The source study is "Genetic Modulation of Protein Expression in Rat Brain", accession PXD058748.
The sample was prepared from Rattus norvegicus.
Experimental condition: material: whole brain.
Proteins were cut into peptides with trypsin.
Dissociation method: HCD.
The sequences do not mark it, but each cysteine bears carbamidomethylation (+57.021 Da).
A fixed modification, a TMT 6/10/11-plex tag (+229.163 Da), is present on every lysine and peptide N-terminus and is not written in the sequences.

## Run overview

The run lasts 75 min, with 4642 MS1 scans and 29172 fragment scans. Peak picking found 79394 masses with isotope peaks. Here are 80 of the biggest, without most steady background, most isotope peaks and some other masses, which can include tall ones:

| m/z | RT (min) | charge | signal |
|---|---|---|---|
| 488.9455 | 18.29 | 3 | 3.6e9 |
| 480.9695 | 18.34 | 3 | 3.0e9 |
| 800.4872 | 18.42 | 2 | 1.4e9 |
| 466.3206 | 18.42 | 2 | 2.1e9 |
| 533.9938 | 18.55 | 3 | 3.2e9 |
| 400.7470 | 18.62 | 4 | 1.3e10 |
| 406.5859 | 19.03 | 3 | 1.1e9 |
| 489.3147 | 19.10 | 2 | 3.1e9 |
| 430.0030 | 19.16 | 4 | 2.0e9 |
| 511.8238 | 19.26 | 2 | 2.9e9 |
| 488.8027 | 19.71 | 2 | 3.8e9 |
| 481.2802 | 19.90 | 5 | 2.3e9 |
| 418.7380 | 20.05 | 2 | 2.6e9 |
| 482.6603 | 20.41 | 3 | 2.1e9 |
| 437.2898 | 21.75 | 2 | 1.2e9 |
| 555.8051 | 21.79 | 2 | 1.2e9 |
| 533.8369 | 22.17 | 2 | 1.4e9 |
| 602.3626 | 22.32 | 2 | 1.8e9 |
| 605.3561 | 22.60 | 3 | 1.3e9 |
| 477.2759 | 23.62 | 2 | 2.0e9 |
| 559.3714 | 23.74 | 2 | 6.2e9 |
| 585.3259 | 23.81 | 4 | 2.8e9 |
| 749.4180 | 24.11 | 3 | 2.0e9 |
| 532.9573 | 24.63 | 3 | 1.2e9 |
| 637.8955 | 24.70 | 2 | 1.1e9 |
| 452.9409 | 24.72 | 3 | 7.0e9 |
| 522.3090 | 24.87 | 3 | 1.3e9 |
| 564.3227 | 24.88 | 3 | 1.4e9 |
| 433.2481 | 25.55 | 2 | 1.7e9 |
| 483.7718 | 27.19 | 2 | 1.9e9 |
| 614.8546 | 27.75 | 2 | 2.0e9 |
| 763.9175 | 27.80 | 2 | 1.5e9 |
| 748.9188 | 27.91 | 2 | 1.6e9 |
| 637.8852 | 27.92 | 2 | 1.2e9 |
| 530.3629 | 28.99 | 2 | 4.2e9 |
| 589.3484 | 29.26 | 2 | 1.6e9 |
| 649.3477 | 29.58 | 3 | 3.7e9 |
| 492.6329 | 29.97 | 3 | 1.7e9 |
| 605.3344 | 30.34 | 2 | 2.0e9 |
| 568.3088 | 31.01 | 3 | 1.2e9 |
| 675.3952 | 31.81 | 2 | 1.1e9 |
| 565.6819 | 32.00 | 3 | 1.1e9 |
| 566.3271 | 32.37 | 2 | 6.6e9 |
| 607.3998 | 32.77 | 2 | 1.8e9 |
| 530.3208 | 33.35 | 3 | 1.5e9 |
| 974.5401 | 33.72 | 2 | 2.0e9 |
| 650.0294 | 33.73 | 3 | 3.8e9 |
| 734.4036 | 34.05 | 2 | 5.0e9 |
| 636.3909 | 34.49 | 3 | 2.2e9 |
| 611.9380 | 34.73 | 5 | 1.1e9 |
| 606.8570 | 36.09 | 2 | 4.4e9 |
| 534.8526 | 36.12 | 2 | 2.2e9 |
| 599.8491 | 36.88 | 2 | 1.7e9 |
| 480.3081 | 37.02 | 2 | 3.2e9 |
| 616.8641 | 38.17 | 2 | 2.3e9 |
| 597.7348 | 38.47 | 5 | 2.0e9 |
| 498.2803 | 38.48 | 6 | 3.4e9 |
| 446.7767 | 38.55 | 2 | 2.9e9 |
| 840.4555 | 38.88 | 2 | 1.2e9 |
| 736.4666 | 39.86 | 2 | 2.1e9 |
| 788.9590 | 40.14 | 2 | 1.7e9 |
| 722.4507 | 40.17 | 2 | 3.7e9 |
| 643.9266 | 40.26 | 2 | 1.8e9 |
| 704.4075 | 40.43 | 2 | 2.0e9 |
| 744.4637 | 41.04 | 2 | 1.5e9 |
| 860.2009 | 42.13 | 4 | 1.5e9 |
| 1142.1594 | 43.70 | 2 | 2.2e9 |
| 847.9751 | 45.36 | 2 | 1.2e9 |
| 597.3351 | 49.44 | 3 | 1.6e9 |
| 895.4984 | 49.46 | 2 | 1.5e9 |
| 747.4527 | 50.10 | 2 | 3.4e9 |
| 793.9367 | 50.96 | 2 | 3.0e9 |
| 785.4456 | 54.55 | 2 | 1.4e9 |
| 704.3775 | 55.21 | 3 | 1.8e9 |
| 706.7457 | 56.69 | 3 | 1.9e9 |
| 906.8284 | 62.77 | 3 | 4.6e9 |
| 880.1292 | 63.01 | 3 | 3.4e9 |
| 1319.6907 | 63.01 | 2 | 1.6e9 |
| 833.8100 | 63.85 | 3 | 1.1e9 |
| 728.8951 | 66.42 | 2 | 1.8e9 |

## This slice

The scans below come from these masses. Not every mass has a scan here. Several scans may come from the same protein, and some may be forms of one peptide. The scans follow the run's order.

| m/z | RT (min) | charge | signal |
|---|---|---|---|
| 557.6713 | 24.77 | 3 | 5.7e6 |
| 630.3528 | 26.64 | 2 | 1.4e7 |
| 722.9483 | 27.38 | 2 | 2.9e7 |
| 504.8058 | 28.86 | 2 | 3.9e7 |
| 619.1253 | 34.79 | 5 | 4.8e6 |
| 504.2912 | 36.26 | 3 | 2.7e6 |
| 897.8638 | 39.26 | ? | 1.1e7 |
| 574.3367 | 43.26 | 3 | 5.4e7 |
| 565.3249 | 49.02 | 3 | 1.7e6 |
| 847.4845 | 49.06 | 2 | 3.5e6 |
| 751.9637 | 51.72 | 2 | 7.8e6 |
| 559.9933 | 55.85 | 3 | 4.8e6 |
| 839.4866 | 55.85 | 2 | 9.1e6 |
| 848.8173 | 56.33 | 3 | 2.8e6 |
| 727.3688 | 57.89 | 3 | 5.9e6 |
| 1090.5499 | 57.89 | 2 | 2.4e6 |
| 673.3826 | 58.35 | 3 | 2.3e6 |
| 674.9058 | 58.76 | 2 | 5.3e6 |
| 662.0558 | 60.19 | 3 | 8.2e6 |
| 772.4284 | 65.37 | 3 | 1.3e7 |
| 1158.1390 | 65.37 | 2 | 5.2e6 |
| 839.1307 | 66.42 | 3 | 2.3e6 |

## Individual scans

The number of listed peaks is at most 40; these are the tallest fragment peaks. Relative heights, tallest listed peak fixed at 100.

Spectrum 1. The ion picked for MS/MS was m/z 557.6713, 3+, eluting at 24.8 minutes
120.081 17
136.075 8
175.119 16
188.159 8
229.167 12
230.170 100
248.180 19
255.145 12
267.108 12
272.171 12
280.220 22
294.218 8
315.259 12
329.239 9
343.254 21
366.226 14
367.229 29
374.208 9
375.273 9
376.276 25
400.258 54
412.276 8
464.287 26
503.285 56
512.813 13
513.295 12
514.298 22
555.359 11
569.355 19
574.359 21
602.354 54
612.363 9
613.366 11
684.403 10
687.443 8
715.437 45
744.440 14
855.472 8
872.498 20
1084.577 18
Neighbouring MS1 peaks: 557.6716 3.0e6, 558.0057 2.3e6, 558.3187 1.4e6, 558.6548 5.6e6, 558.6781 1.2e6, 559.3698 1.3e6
Suggested sequence: KPDQPLYVPR
Assignment confidence: firm
Source protein: R3H domain and coiled-coil containing 1 (R3hcc1, F1LZB0)
Peaks accounted for:
y1: 175.119
y2: 272.171
y6: 744.440
y7: 872.498
y9: 1084.577
b1(2+): 294.218
b3(2+): 400.258
b4(2+): 464.287
b5(2+): 512.813
b6(2+): 569.355
y2-NH3: 255.145
y7-NH3: 855.472
int(PLY): 374.208
Y immonium: 136.075
cleaved tag: 230.170

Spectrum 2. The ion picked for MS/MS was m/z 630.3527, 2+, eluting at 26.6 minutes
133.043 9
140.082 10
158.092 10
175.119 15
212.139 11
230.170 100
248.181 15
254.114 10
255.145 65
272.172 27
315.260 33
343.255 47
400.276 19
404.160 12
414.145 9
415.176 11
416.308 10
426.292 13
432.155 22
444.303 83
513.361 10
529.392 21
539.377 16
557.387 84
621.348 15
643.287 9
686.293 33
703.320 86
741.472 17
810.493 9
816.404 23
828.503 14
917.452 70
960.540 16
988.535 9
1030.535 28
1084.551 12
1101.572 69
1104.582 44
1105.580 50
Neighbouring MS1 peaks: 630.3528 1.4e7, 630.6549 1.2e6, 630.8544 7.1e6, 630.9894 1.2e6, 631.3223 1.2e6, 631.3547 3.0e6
Suggested sequence: LTIPSSCPR
Assignment confidence: firm
Source protein: Mitogen-activated protein kinase kinase kinase 20 (Map3k20, D4AE17)
Peaks accounted for:
y1: 175.119
y2: 272.172
y6: 703.320
y7: 816.404
y8: 917.452
b1: 343.255
b2: 444.303
b3: 557.387
b5: 741.472
b6: 828.503
b7: 988.535
y1-NH3: 158.092
y2-NH3: 255.145
y3-NH3: 415.176
y6-NH3: 686.293
b2-H2O: 426.292
b3-H2O: 539.377
b6-H2O: 810.493
a1: 315.260
a2: 416.308
a3: 529.392
a7: 960.540
parent-H2O(2+): 621.348
int(PSSC): 432.155
C(cam) immonium: 133.043
cleaved tag: 230.170

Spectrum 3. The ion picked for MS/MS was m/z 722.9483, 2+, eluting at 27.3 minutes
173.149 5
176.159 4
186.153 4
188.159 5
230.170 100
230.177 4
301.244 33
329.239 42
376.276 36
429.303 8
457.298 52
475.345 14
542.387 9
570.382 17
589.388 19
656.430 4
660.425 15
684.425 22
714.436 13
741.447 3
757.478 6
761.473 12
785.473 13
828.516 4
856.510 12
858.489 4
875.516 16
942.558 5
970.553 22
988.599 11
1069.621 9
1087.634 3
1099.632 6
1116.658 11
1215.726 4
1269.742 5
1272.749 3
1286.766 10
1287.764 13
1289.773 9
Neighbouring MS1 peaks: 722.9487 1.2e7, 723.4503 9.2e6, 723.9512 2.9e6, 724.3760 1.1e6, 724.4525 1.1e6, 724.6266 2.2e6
Suggested sequence: VQLNTANVK
Assignment confidence: firm
Source protein: Small ribosomal subunit protein mS31 (Mrps31, B0BN56)
Peaks accounted for:
y1: 376.276
y2: 475.345
y3: 589.388
y4: 660.425
y5: 761.473
y6: 875.516
y7: 988.599
y8: 1116.658
b1: 329.239
b2: 457.298
b3: 570.382
b4: 684.425
b5: 785.473
b6: 856.510
b7: 970.553
b8: 1069.621
y6-NH3: 858.489
y8-NH3: 1099.632
a1: 301.244
a2: 429.303
a3: 542.387
a4: 656.430
a5: 757.478
a6: 828.516
a7: 942.558
parent-NH3(2+): 714.436
cleaved tag: 230.170

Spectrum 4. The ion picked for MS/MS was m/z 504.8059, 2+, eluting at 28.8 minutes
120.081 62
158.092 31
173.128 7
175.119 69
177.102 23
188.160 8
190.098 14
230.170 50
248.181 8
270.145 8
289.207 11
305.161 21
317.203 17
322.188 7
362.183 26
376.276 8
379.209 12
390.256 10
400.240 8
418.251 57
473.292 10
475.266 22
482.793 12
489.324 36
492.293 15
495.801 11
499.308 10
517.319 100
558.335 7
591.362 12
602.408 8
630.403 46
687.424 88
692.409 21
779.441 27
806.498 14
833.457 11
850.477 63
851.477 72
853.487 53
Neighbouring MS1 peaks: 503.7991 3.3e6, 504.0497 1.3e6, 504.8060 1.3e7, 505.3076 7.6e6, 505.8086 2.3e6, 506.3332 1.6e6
Suggested sequence: STVLGFR
Assignment confidence: firm
Source protein: D-amino-acid oxidase (Dao, O35078)
Peaks accounted for:
y1: 175.119
y2: 322.188
y3: 379.209
y4: 492.293
y5: 591.362
y6: 692.409
b1: 317.203
b2: 418.251
b3: 517.319
b4: 630.403
b5: 687.424
y1-NH3: 158.092
y2-NH3: 305.161
y3-NH3: 362.183
y4-NH3: 475.266
b2-H2O: 400.240
b3-H2O: 499.308
a1: 289.207
a2: 390.256
a3: 489.324
a4: 602.408
parent-H2O(2+): 495.801
F immonium: 120.081
cleaved tag: 230.170

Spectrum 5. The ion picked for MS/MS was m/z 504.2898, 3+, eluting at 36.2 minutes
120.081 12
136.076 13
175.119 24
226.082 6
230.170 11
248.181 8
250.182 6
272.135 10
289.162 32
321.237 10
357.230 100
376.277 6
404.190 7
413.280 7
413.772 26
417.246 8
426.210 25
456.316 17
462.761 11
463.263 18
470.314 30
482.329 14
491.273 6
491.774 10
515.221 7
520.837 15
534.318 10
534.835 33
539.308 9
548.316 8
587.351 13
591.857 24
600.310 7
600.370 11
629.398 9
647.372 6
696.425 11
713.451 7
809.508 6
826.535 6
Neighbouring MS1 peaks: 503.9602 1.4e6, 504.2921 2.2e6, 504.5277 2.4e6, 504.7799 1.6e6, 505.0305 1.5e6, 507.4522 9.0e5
Suggested sequence: RIFYDGILER
Assignment confidence: firm
Source protein: N-acetylaspartate synthetase (Nat8l, D3ZVU9)
Peaks accounted for:
y1: 175.119
y3: 417.246
y5: 587.351
b2(2+): 250.182
b5(2+): 462.761
b6(2+): 491.273
b2-NH3: 482.329
b3-NH3: 629.398
F immonium: 120.081
Y immonium: 136.076
cleaved tag: 230.170

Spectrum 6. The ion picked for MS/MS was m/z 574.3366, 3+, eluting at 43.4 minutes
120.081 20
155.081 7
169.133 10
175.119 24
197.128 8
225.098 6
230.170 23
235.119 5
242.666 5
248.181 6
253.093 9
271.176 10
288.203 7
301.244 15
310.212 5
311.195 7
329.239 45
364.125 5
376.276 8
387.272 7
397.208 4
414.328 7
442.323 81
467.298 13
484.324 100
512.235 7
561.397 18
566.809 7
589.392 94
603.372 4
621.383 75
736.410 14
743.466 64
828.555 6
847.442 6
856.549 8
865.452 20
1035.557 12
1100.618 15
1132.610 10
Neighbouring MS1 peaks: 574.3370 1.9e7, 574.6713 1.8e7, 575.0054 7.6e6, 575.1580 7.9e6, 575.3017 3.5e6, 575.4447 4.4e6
Suggested sequence: VLFPGIEDHPVLR
Assignment confidence: firm
Source protein: Plexin-A2 (Plxna2, D3ZWP6)
Peaks accounted for:
y1: 175.119
y2: 288.203
y3: 387.272
y4: 484.324
y4(2+): 242.666
y5: 621.383
y5(2+): 311.195
y6: 736.410
y7: 865.452
y9: 1035.557
y10: 1132.610
y10(2+): 566.809
b1: 329.239
b2: 442.323
b3: 589.392
b5: 743.466
b6: 856.549
b8: 1100.618
y2-NH3: 271.176
y4-NH3: 467.298
y7-H2O: 847.442
a1: 301.244
a2: 414.328
a3: 561.397
a6: 828.555
int(PG): 155.081
int(PV-CO): 169.133
int(PV): 197.128
int(DH-CO): 225.098
int(HP): 235.119
int(DH): 253.093
int(PVL): 310.212
int(PGIE): 397.208
int(PGIED): 512.235
F immonium: 120.081
cleaved tag: 230.170

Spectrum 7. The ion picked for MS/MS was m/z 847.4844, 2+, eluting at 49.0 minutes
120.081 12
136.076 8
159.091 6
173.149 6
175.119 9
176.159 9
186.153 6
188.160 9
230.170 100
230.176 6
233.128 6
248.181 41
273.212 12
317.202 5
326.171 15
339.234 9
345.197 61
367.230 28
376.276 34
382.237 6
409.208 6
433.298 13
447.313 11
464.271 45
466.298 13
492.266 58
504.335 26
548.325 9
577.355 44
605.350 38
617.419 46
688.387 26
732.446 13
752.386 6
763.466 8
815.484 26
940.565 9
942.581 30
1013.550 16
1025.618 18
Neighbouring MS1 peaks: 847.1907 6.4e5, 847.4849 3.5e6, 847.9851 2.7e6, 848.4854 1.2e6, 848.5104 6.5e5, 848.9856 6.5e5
Suggested sequence: DFIM[+15.9949]PLDLGAK
Assignment confidence: firm
Source protein: D-2-hydroxyglutarate dehydrogenase, mitochondrial (D2hgdh, P84850)
Peaks accounted for:
y1: 376.276
y2: 447.313
y3: 504.335
y4: 617.419
y5: 732.446
y7: 942.581
b1: 345.197
b2: 492.266
b3: 605.350
b4: 752.386
y8-CH4SO: 1025.618
b4-CH4SO: 688.387
b7-CH4SO: 1013.550
a1: 317.202
a2: 464.271
a3: 577.355
parent-CH4SO(2+): 815.484
int(PLD): 326.171
F immonium: 120.081
cleaved tag: 230.170

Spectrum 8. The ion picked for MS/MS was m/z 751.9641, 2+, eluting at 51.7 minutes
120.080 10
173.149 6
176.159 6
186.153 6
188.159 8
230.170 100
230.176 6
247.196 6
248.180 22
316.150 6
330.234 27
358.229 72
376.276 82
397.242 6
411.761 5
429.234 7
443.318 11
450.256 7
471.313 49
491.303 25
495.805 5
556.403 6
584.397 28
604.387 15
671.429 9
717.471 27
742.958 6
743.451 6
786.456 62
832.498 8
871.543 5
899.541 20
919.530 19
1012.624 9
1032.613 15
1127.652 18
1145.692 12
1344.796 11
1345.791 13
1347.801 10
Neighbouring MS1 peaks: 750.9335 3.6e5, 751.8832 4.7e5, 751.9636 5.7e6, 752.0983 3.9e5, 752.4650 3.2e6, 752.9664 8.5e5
Suggested sequence: QLLSDLIDK
Assignment confidence: firm
Source protein: Plexin-A2 (Plxna2, D3ZWP6)
Peaks accounted for:
y1: 376.276
y2: 491.303
y3: 604.387
y4: 717.471
y5: 832.498
y6: 919.530
y7: 1032.613
y8: 1145.692
b1: 358.229
b2: 471.313
b3: 584.397
b4: 671.429
b5: 786.456
b6: 899.541
b7: 1012.624
b8: 1127.652
a1: 330.234
a2: 443.318
a3: 556.403
a6: 871.543
parent-H2O(2+): 742.958
parent-NH3(2+): 743.451
int(LSD): 316.150
int(LLSD): 429.234
cleaved tag: 230.170

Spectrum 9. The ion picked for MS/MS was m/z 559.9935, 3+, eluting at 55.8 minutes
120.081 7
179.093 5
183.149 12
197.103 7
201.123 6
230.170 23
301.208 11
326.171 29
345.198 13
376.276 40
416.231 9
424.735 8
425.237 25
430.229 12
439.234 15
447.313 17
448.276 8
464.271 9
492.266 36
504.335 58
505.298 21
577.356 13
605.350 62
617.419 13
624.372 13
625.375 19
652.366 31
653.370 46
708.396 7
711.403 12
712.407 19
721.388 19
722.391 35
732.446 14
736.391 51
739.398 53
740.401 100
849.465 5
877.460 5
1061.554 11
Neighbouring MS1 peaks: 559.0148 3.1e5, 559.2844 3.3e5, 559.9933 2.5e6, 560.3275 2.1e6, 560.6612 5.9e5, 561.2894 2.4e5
Against scan 7, this peptide measures about 16.00 Da lighter. Recurring here: scan 7's b1, b2, b3, y1, y2, y3, y4 and y5. Moved by the same mass: that scan's b4 to 736.391.
Suggested sequence: DFIMPLDLGAK
Assignment confidence: firm
Source protein: D-2-hydroxyglutarate dehydrogenase, mitochondrial (D2hgdh, P84850)
Peaks accounted for:
y1: 376.276
y2: 447.313
y3: 504.335
y4: 617.419
y5: 732.446
b1: 345.198
b2: 492.266
b3: 605.350
b4: 736.391
b7: 1061.554
a2: 464.271
a3: 577.356
a4: 708.396
int(PLD): 326.171
F immonium: 120.081
cleaved tag: 230.170

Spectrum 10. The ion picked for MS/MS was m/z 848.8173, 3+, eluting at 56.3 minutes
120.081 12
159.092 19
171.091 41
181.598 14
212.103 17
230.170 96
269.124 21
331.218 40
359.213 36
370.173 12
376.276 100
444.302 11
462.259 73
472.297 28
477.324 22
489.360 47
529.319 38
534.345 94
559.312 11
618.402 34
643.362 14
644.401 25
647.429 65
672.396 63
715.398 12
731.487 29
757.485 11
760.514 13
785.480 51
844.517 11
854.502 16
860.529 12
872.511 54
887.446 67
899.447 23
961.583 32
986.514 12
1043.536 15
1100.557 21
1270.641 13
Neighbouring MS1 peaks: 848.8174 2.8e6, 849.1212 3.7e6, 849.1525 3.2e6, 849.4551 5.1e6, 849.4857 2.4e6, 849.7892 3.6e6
Suggested sequence: TMPILSPGNTQTLTELELK
Assignment confidence: firm
Source protein: Nuclear pore complex protein Nup85 (Nup85, Q4QQS8)
Peaks accounted for:
y1: 376.276
y2: 489.360
y3: 618.402
y4: 731.487
y5: 860.529
y6: 961.583
b1: 331.218
b2: 462.259
b3: 559.312
b4: 672.396
b5: 785.480
b6: 872.511
y7-NH3(2+): 529.319
b6-H2O: 854.502
a4: 644.401
a5: 757.485
a6: 844.517
int(PGN): 269.124
int(PGNT): 370.173
cleaved tag: 230.170

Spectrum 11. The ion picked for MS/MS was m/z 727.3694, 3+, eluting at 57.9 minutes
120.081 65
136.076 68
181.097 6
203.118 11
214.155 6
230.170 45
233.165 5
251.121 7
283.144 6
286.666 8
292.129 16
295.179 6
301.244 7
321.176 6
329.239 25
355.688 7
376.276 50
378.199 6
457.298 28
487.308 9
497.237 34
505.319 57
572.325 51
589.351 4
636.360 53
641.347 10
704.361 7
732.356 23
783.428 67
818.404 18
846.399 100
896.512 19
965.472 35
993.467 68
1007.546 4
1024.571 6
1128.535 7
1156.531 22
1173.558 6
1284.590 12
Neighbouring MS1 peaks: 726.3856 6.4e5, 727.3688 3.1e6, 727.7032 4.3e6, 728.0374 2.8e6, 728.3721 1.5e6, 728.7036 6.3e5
Suggested sequence: VQDCNFYQIFMEK
Assignment confidence: firm
Source protein: Ubiquitin carboxyl-terminal hydrolase CYLD (Cyld, Q66H62)
Peaks accounted for:
y1: 376.276
y2: 505.319
y3: 636.360
y4: 783.428
y5: 896.512
y6: 1024.571
b1: 329.239
b2: 457.298
b3: 572.325
b4: 732.356
b5: 846.399
b6: 993.467
b7: 1156.531
b8: 1284.590
y2-H2O: 487.308
y6-NH3: 1007.546
a1: 301.244
a4: 704.361
a5: 818.404
a6: 965.472
a7: 1128.535
int(YQ): 292.129
F immonium: 120.081
Y immonium: 136.076
cleaved tag: 230.170

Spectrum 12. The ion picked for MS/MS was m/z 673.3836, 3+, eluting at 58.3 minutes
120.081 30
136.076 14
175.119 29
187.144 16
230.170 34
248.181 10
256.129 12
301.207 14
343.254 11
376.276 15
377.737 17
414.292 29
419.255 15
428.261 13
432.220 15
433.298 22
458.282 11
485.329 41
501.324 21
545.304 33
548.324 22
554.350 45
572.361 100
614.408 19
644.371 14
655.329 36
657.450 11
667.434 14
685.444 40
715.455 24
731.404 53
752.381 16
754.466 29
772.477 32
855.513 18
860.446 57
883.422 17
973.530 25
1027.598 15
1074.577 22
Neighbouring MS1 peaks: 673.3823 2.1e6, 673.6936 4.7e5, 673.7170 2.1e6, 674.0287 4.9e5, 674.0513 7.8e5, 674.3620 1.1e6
Suggested sequence: ALASLSTATLESVIQER
Assignment confidence: firm
Source protein: DNA-directed RNA polymerase III subunit RPC3 (Polr3c, Q5XIL3)
Peaks accounted for:
y1: 175.119
y3: 432.220
y4: 545.304
y5: 644.371
y6: 731.404
y7: 860.446
y8: 973.530
y9: 1074.577
b1: 301.207
b2: 414.292
b3: 485.329
b4: 572.361
b5: 685.444
b6: 772.477
b4-H2O: 554.350
b5-H2O: 667.434
b6-H2O: 754.466
b7-H2O: 855.513
b9-H2O: 1027.598
a5: 657.450
cleaved tag: 230.170
Probable co-eluting peptide: FYDPMAGTVFLDGK, charge 3, m/z 673.69; its peaks: y1 376.276, y2 433.298, y3 548.324, b3 655.329, b4 752.381, b5 883.422

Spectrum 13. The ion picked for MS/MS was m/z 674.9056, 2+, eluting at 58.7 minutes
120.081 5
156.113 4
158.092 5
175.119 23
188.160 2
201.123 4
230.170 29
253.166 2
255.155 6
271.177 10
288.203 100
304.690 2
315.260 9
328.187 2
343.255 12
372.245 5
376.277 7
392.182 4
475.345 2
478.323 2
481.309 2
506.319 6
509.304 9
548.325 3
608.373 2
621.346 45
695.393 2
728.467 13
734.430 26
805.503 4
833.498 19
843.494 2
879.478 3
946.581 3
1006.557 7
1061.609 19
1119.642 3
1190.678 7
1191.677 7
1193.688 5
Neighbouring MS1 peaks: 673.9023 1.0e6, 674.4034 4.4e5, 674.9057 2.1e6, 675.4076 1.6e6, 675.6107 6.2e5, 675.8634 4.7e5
Suggested sequence: LYDLVIDLR
Assignment confidence: firm
Source protein: D-2-hydroxyglutarate dehydrogenase, mitochondrial (D2hgdh, P84850)
Peaks accounted for:
y1: 175.119
y2: 288.203
y6: 728.467
y7: 843.494
y8: 1006.557
b1: 343.255
b2: 506.319
b3: 621.346
b4: 734.430
b5: 833.498
b6: 946.581
b7: 1061.609
y1-NH3: 158.092
y2-NH3: 271.177
a1: 315.260
a2: 478.323
a5: 805.503
int(DLV): 328.187
int(YDL): 392.182
cleaved tag: 230.170

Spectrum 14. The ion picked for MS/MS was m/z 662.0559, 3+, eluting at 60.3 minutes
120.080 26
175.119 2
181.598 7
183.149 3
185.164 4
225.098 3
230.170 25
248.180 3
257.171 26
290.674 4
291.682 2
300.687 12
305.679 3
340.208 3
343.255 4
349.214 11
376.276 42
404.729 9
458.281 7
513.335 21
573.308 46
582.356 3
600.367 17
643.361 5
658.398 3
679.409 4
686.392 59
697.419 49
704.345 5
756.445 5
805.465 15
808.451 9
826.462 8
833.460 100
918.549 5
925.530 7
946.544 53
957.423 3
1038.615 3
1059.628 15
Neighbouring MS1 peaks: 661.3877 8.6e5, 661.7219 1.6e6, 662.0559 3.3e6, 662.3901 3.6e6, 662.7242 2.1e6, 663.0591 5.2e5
Suggested sequence: LDDLFILVEPSHK
Assignment confidence: firm
Source protein: Plexin-A2 (Plxna2, D3ZWP6)
Peaks accounted for:
y1: 376.276
y2: 513.335
y2(2+): 257.171
y3: 600.367
y3(2+): 300.687
y4: 697.419
y4(2+): 349.214
y5: 826.462
y6: 925.530
y7: 1038.615
b1: 343.255
b2: 458.281
b3: 573.308
b4: 686.392
b5: 833.460
b6: 946.544
b7: 1059.628
y3-H2O: 582.356
y3-H2O(2+): 291.682
y4-H2O: 679.409
y4-H2O(2+): 340.208
y5-H2O: 808.451
y5-H2O(2+): 404.729
a4: 658.398
a5: 805.465
a6: 918.549
int(SH): 225.098
F immonium: 120.080
cleaved tag: 230.170

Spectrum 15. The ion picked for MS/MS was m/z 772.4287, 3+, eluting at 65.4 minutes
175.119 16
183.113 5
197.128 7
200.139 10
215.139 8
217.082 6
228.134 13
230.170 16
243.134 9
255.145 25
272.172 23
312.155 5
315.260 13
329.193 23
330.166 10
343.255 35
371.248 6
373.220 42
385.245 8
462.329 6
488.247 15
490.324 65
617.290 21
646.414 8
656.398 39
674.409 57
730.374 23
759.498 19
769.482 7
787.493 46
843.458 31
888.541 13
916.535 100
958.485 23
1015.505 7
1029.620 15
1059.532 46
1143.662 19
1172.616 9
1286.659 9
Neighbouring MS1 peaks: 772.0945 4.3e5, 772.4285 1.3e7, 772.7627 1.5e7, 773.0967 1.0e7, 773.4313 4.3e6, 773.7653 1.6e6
Suggested sequence: IFPSLELNITDLLEDTPR
Assignment confidence: firm
Source protein: Ubiquitin carboxyl-terminal hydrolase CYLD (Cyld, Q66H62)
Peaks accounted for:
y1: 175.119
y2: 272.172
y3: 373.220
y4: 488.247
y5: 617.290
y6: 730.374
y7: 843.458
y8: 958.485
y9: 1059.532
y10: 1172.616
y11: 1286.659
b1: 343.255
b2: 490.324
b4: 674.409
b5: 787.493
b6: 916.535
b7: 1029.620
b8: 1143.662
y2-NH3: 255.145
b4-H2O: 656.398
b5-H2O: 769.482
a1: 315.260
a2: 462.329
a4: 646.414
a5: 759.498
a6: 888.541
int(IT-H2O): 197.128
int(LN-CO): 200.139
int(IT): 215.139
int(TD): 217.082
int(LN): 228.134
int(LE): 243.134
int(SLE-H2O): 312.155
int(SLE): 330.166
cleaved tag: 230.170

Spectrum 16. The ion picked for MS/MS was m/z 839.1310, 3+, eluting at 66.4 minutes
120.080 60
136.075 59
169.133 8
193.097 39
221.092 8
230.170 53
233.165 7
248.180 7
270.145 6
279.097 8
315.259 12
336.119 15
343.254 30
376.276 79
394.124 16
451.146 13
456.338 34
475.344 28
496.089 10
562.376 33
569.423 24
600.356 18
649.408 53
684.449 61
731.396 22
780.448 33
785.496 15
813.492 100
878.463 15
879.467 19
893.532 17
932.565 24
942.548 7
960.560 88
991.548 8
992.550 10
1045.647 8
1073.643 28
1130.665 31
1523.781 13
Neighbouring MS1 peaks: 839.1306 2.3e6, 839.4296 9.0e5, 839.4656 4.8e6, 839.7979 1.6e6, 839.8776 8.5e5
Suggested sequence: LLLDEFLGYDDVLMSSVK
Assignment confidence: firm
Source protein: Transmembrane protein 259 (Tmem259, F1LPC5)
Peaks accounted for:
y1: 376.276
y2: 475.344
y3: 562.376
y4: 649.408
y5: 780.448
y6: 893.532
b1: 343.254
b2: 456.338
b3: 569.423
b4: 684.449
b5: 813.492
b6: 960.560
b7: 1073.643
b8: 1130.665
b11: 1523.781
b6-H2O: 942.548
a1: 315.259
a5: 785.496
a6: 932.565
a7: 1045.647
int(GY-CO): 193.097
int(GY): 221.092
int(YD): 279.097
int(GYD): 336.119
int(YDD): 394.124
int(GYDD): 451.146
F immonium: 120.080
Y immonium: 136.075
cleaved tag: 230.170

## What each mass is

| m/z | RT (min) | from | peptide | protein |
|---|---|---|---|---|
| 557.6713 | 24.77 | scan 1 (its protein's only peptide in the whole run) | KPDQPLYVPR | R3hcc1 (rests on one peptide) |
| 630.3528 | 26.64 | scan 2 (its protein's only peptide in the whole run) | LTIPSSCPR | Map3k20 (rests on one peptide) |
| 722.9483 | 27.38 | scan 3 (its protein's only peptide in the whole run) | VQLNTANVK | Mrps31 (rests on one peptide) |
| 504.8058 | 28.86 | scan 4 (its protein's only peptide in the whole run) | STVLGFR | Dao (rests on one peptide) |
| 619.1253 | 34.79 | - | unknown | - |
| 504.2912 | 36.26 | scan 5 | RIFYDGILER | Nat8l |
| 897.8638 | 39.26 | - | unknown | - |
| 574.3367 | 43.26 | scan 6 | VLFPGIEDHPVLR | Plxna2 |
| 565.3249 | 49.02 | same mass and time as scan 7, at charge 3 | DFIM[+15.9949]PLDLGAK | D2hgdh |
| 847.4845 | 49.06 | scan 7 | DFIM[+15.9949]PLDLGAK | D2hgdh |
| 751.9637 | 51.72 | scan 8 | QLLSDLIDK | Plxna2 |
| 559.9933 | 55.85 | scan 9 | DFIMPLDLGAK | D2hgdh |
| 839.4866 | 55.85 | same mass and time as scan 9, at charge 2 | DFIMPLDLGAK | D2hgdh |
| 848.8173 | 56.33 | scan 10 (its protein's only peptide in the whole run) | TMPILSPGNTQTLTELELK | Nup85 (rests on one peptide) |
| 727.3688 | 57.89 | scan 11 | VQDCNFYQIFMEK | Cyld |
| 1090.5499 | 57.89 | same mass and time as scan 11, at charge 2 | VQDCNFYQIFMEK | Cyld |
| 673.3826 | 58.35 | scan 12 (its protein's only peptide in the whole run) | ALASLSTATLESVIQER | Polr3c (rests on one peptide) |
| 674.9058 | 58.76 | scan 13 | LYDLVIDLR | D2hgdh |
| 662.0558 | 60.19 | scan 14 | LDDLFILVEPSHK | Plxna2 |
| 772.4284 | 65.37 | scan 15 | IFPSLELNITDLLEDTPR | Cyld |
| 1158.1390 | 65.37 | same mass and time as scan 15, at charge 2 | IFPSLELNITDLLEDTPR | Cyld |
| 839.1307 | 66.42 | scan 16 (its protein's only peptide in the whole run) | LLLDEFLGYDDVLMSSVK | Tmem259 (rests on one peptide) |

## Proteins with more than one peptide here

- Scans 6, 8 and 14: 3 peptides of Plexin-A2 (Plxna2, D3ZWP6). These scans cover residues 142-154, 1324-1336 and 1407-1415 of its 1894 residues.
- Scans 7, 9 and 13: 2 peptides of D-2-hydroxyglutarate dehydrogenase, mitochondrial (D2hgdh, P84850). These scans cover residues 199-209 and 425-433 of its 535 residues.
- Scans 11 and 15: 2 peptides of Ubiquitin carboxyl-terminal hydrolase CYLD (Cyld, Q66H62). These scans cover residues 706-718 and 766-783 of its 953 residues.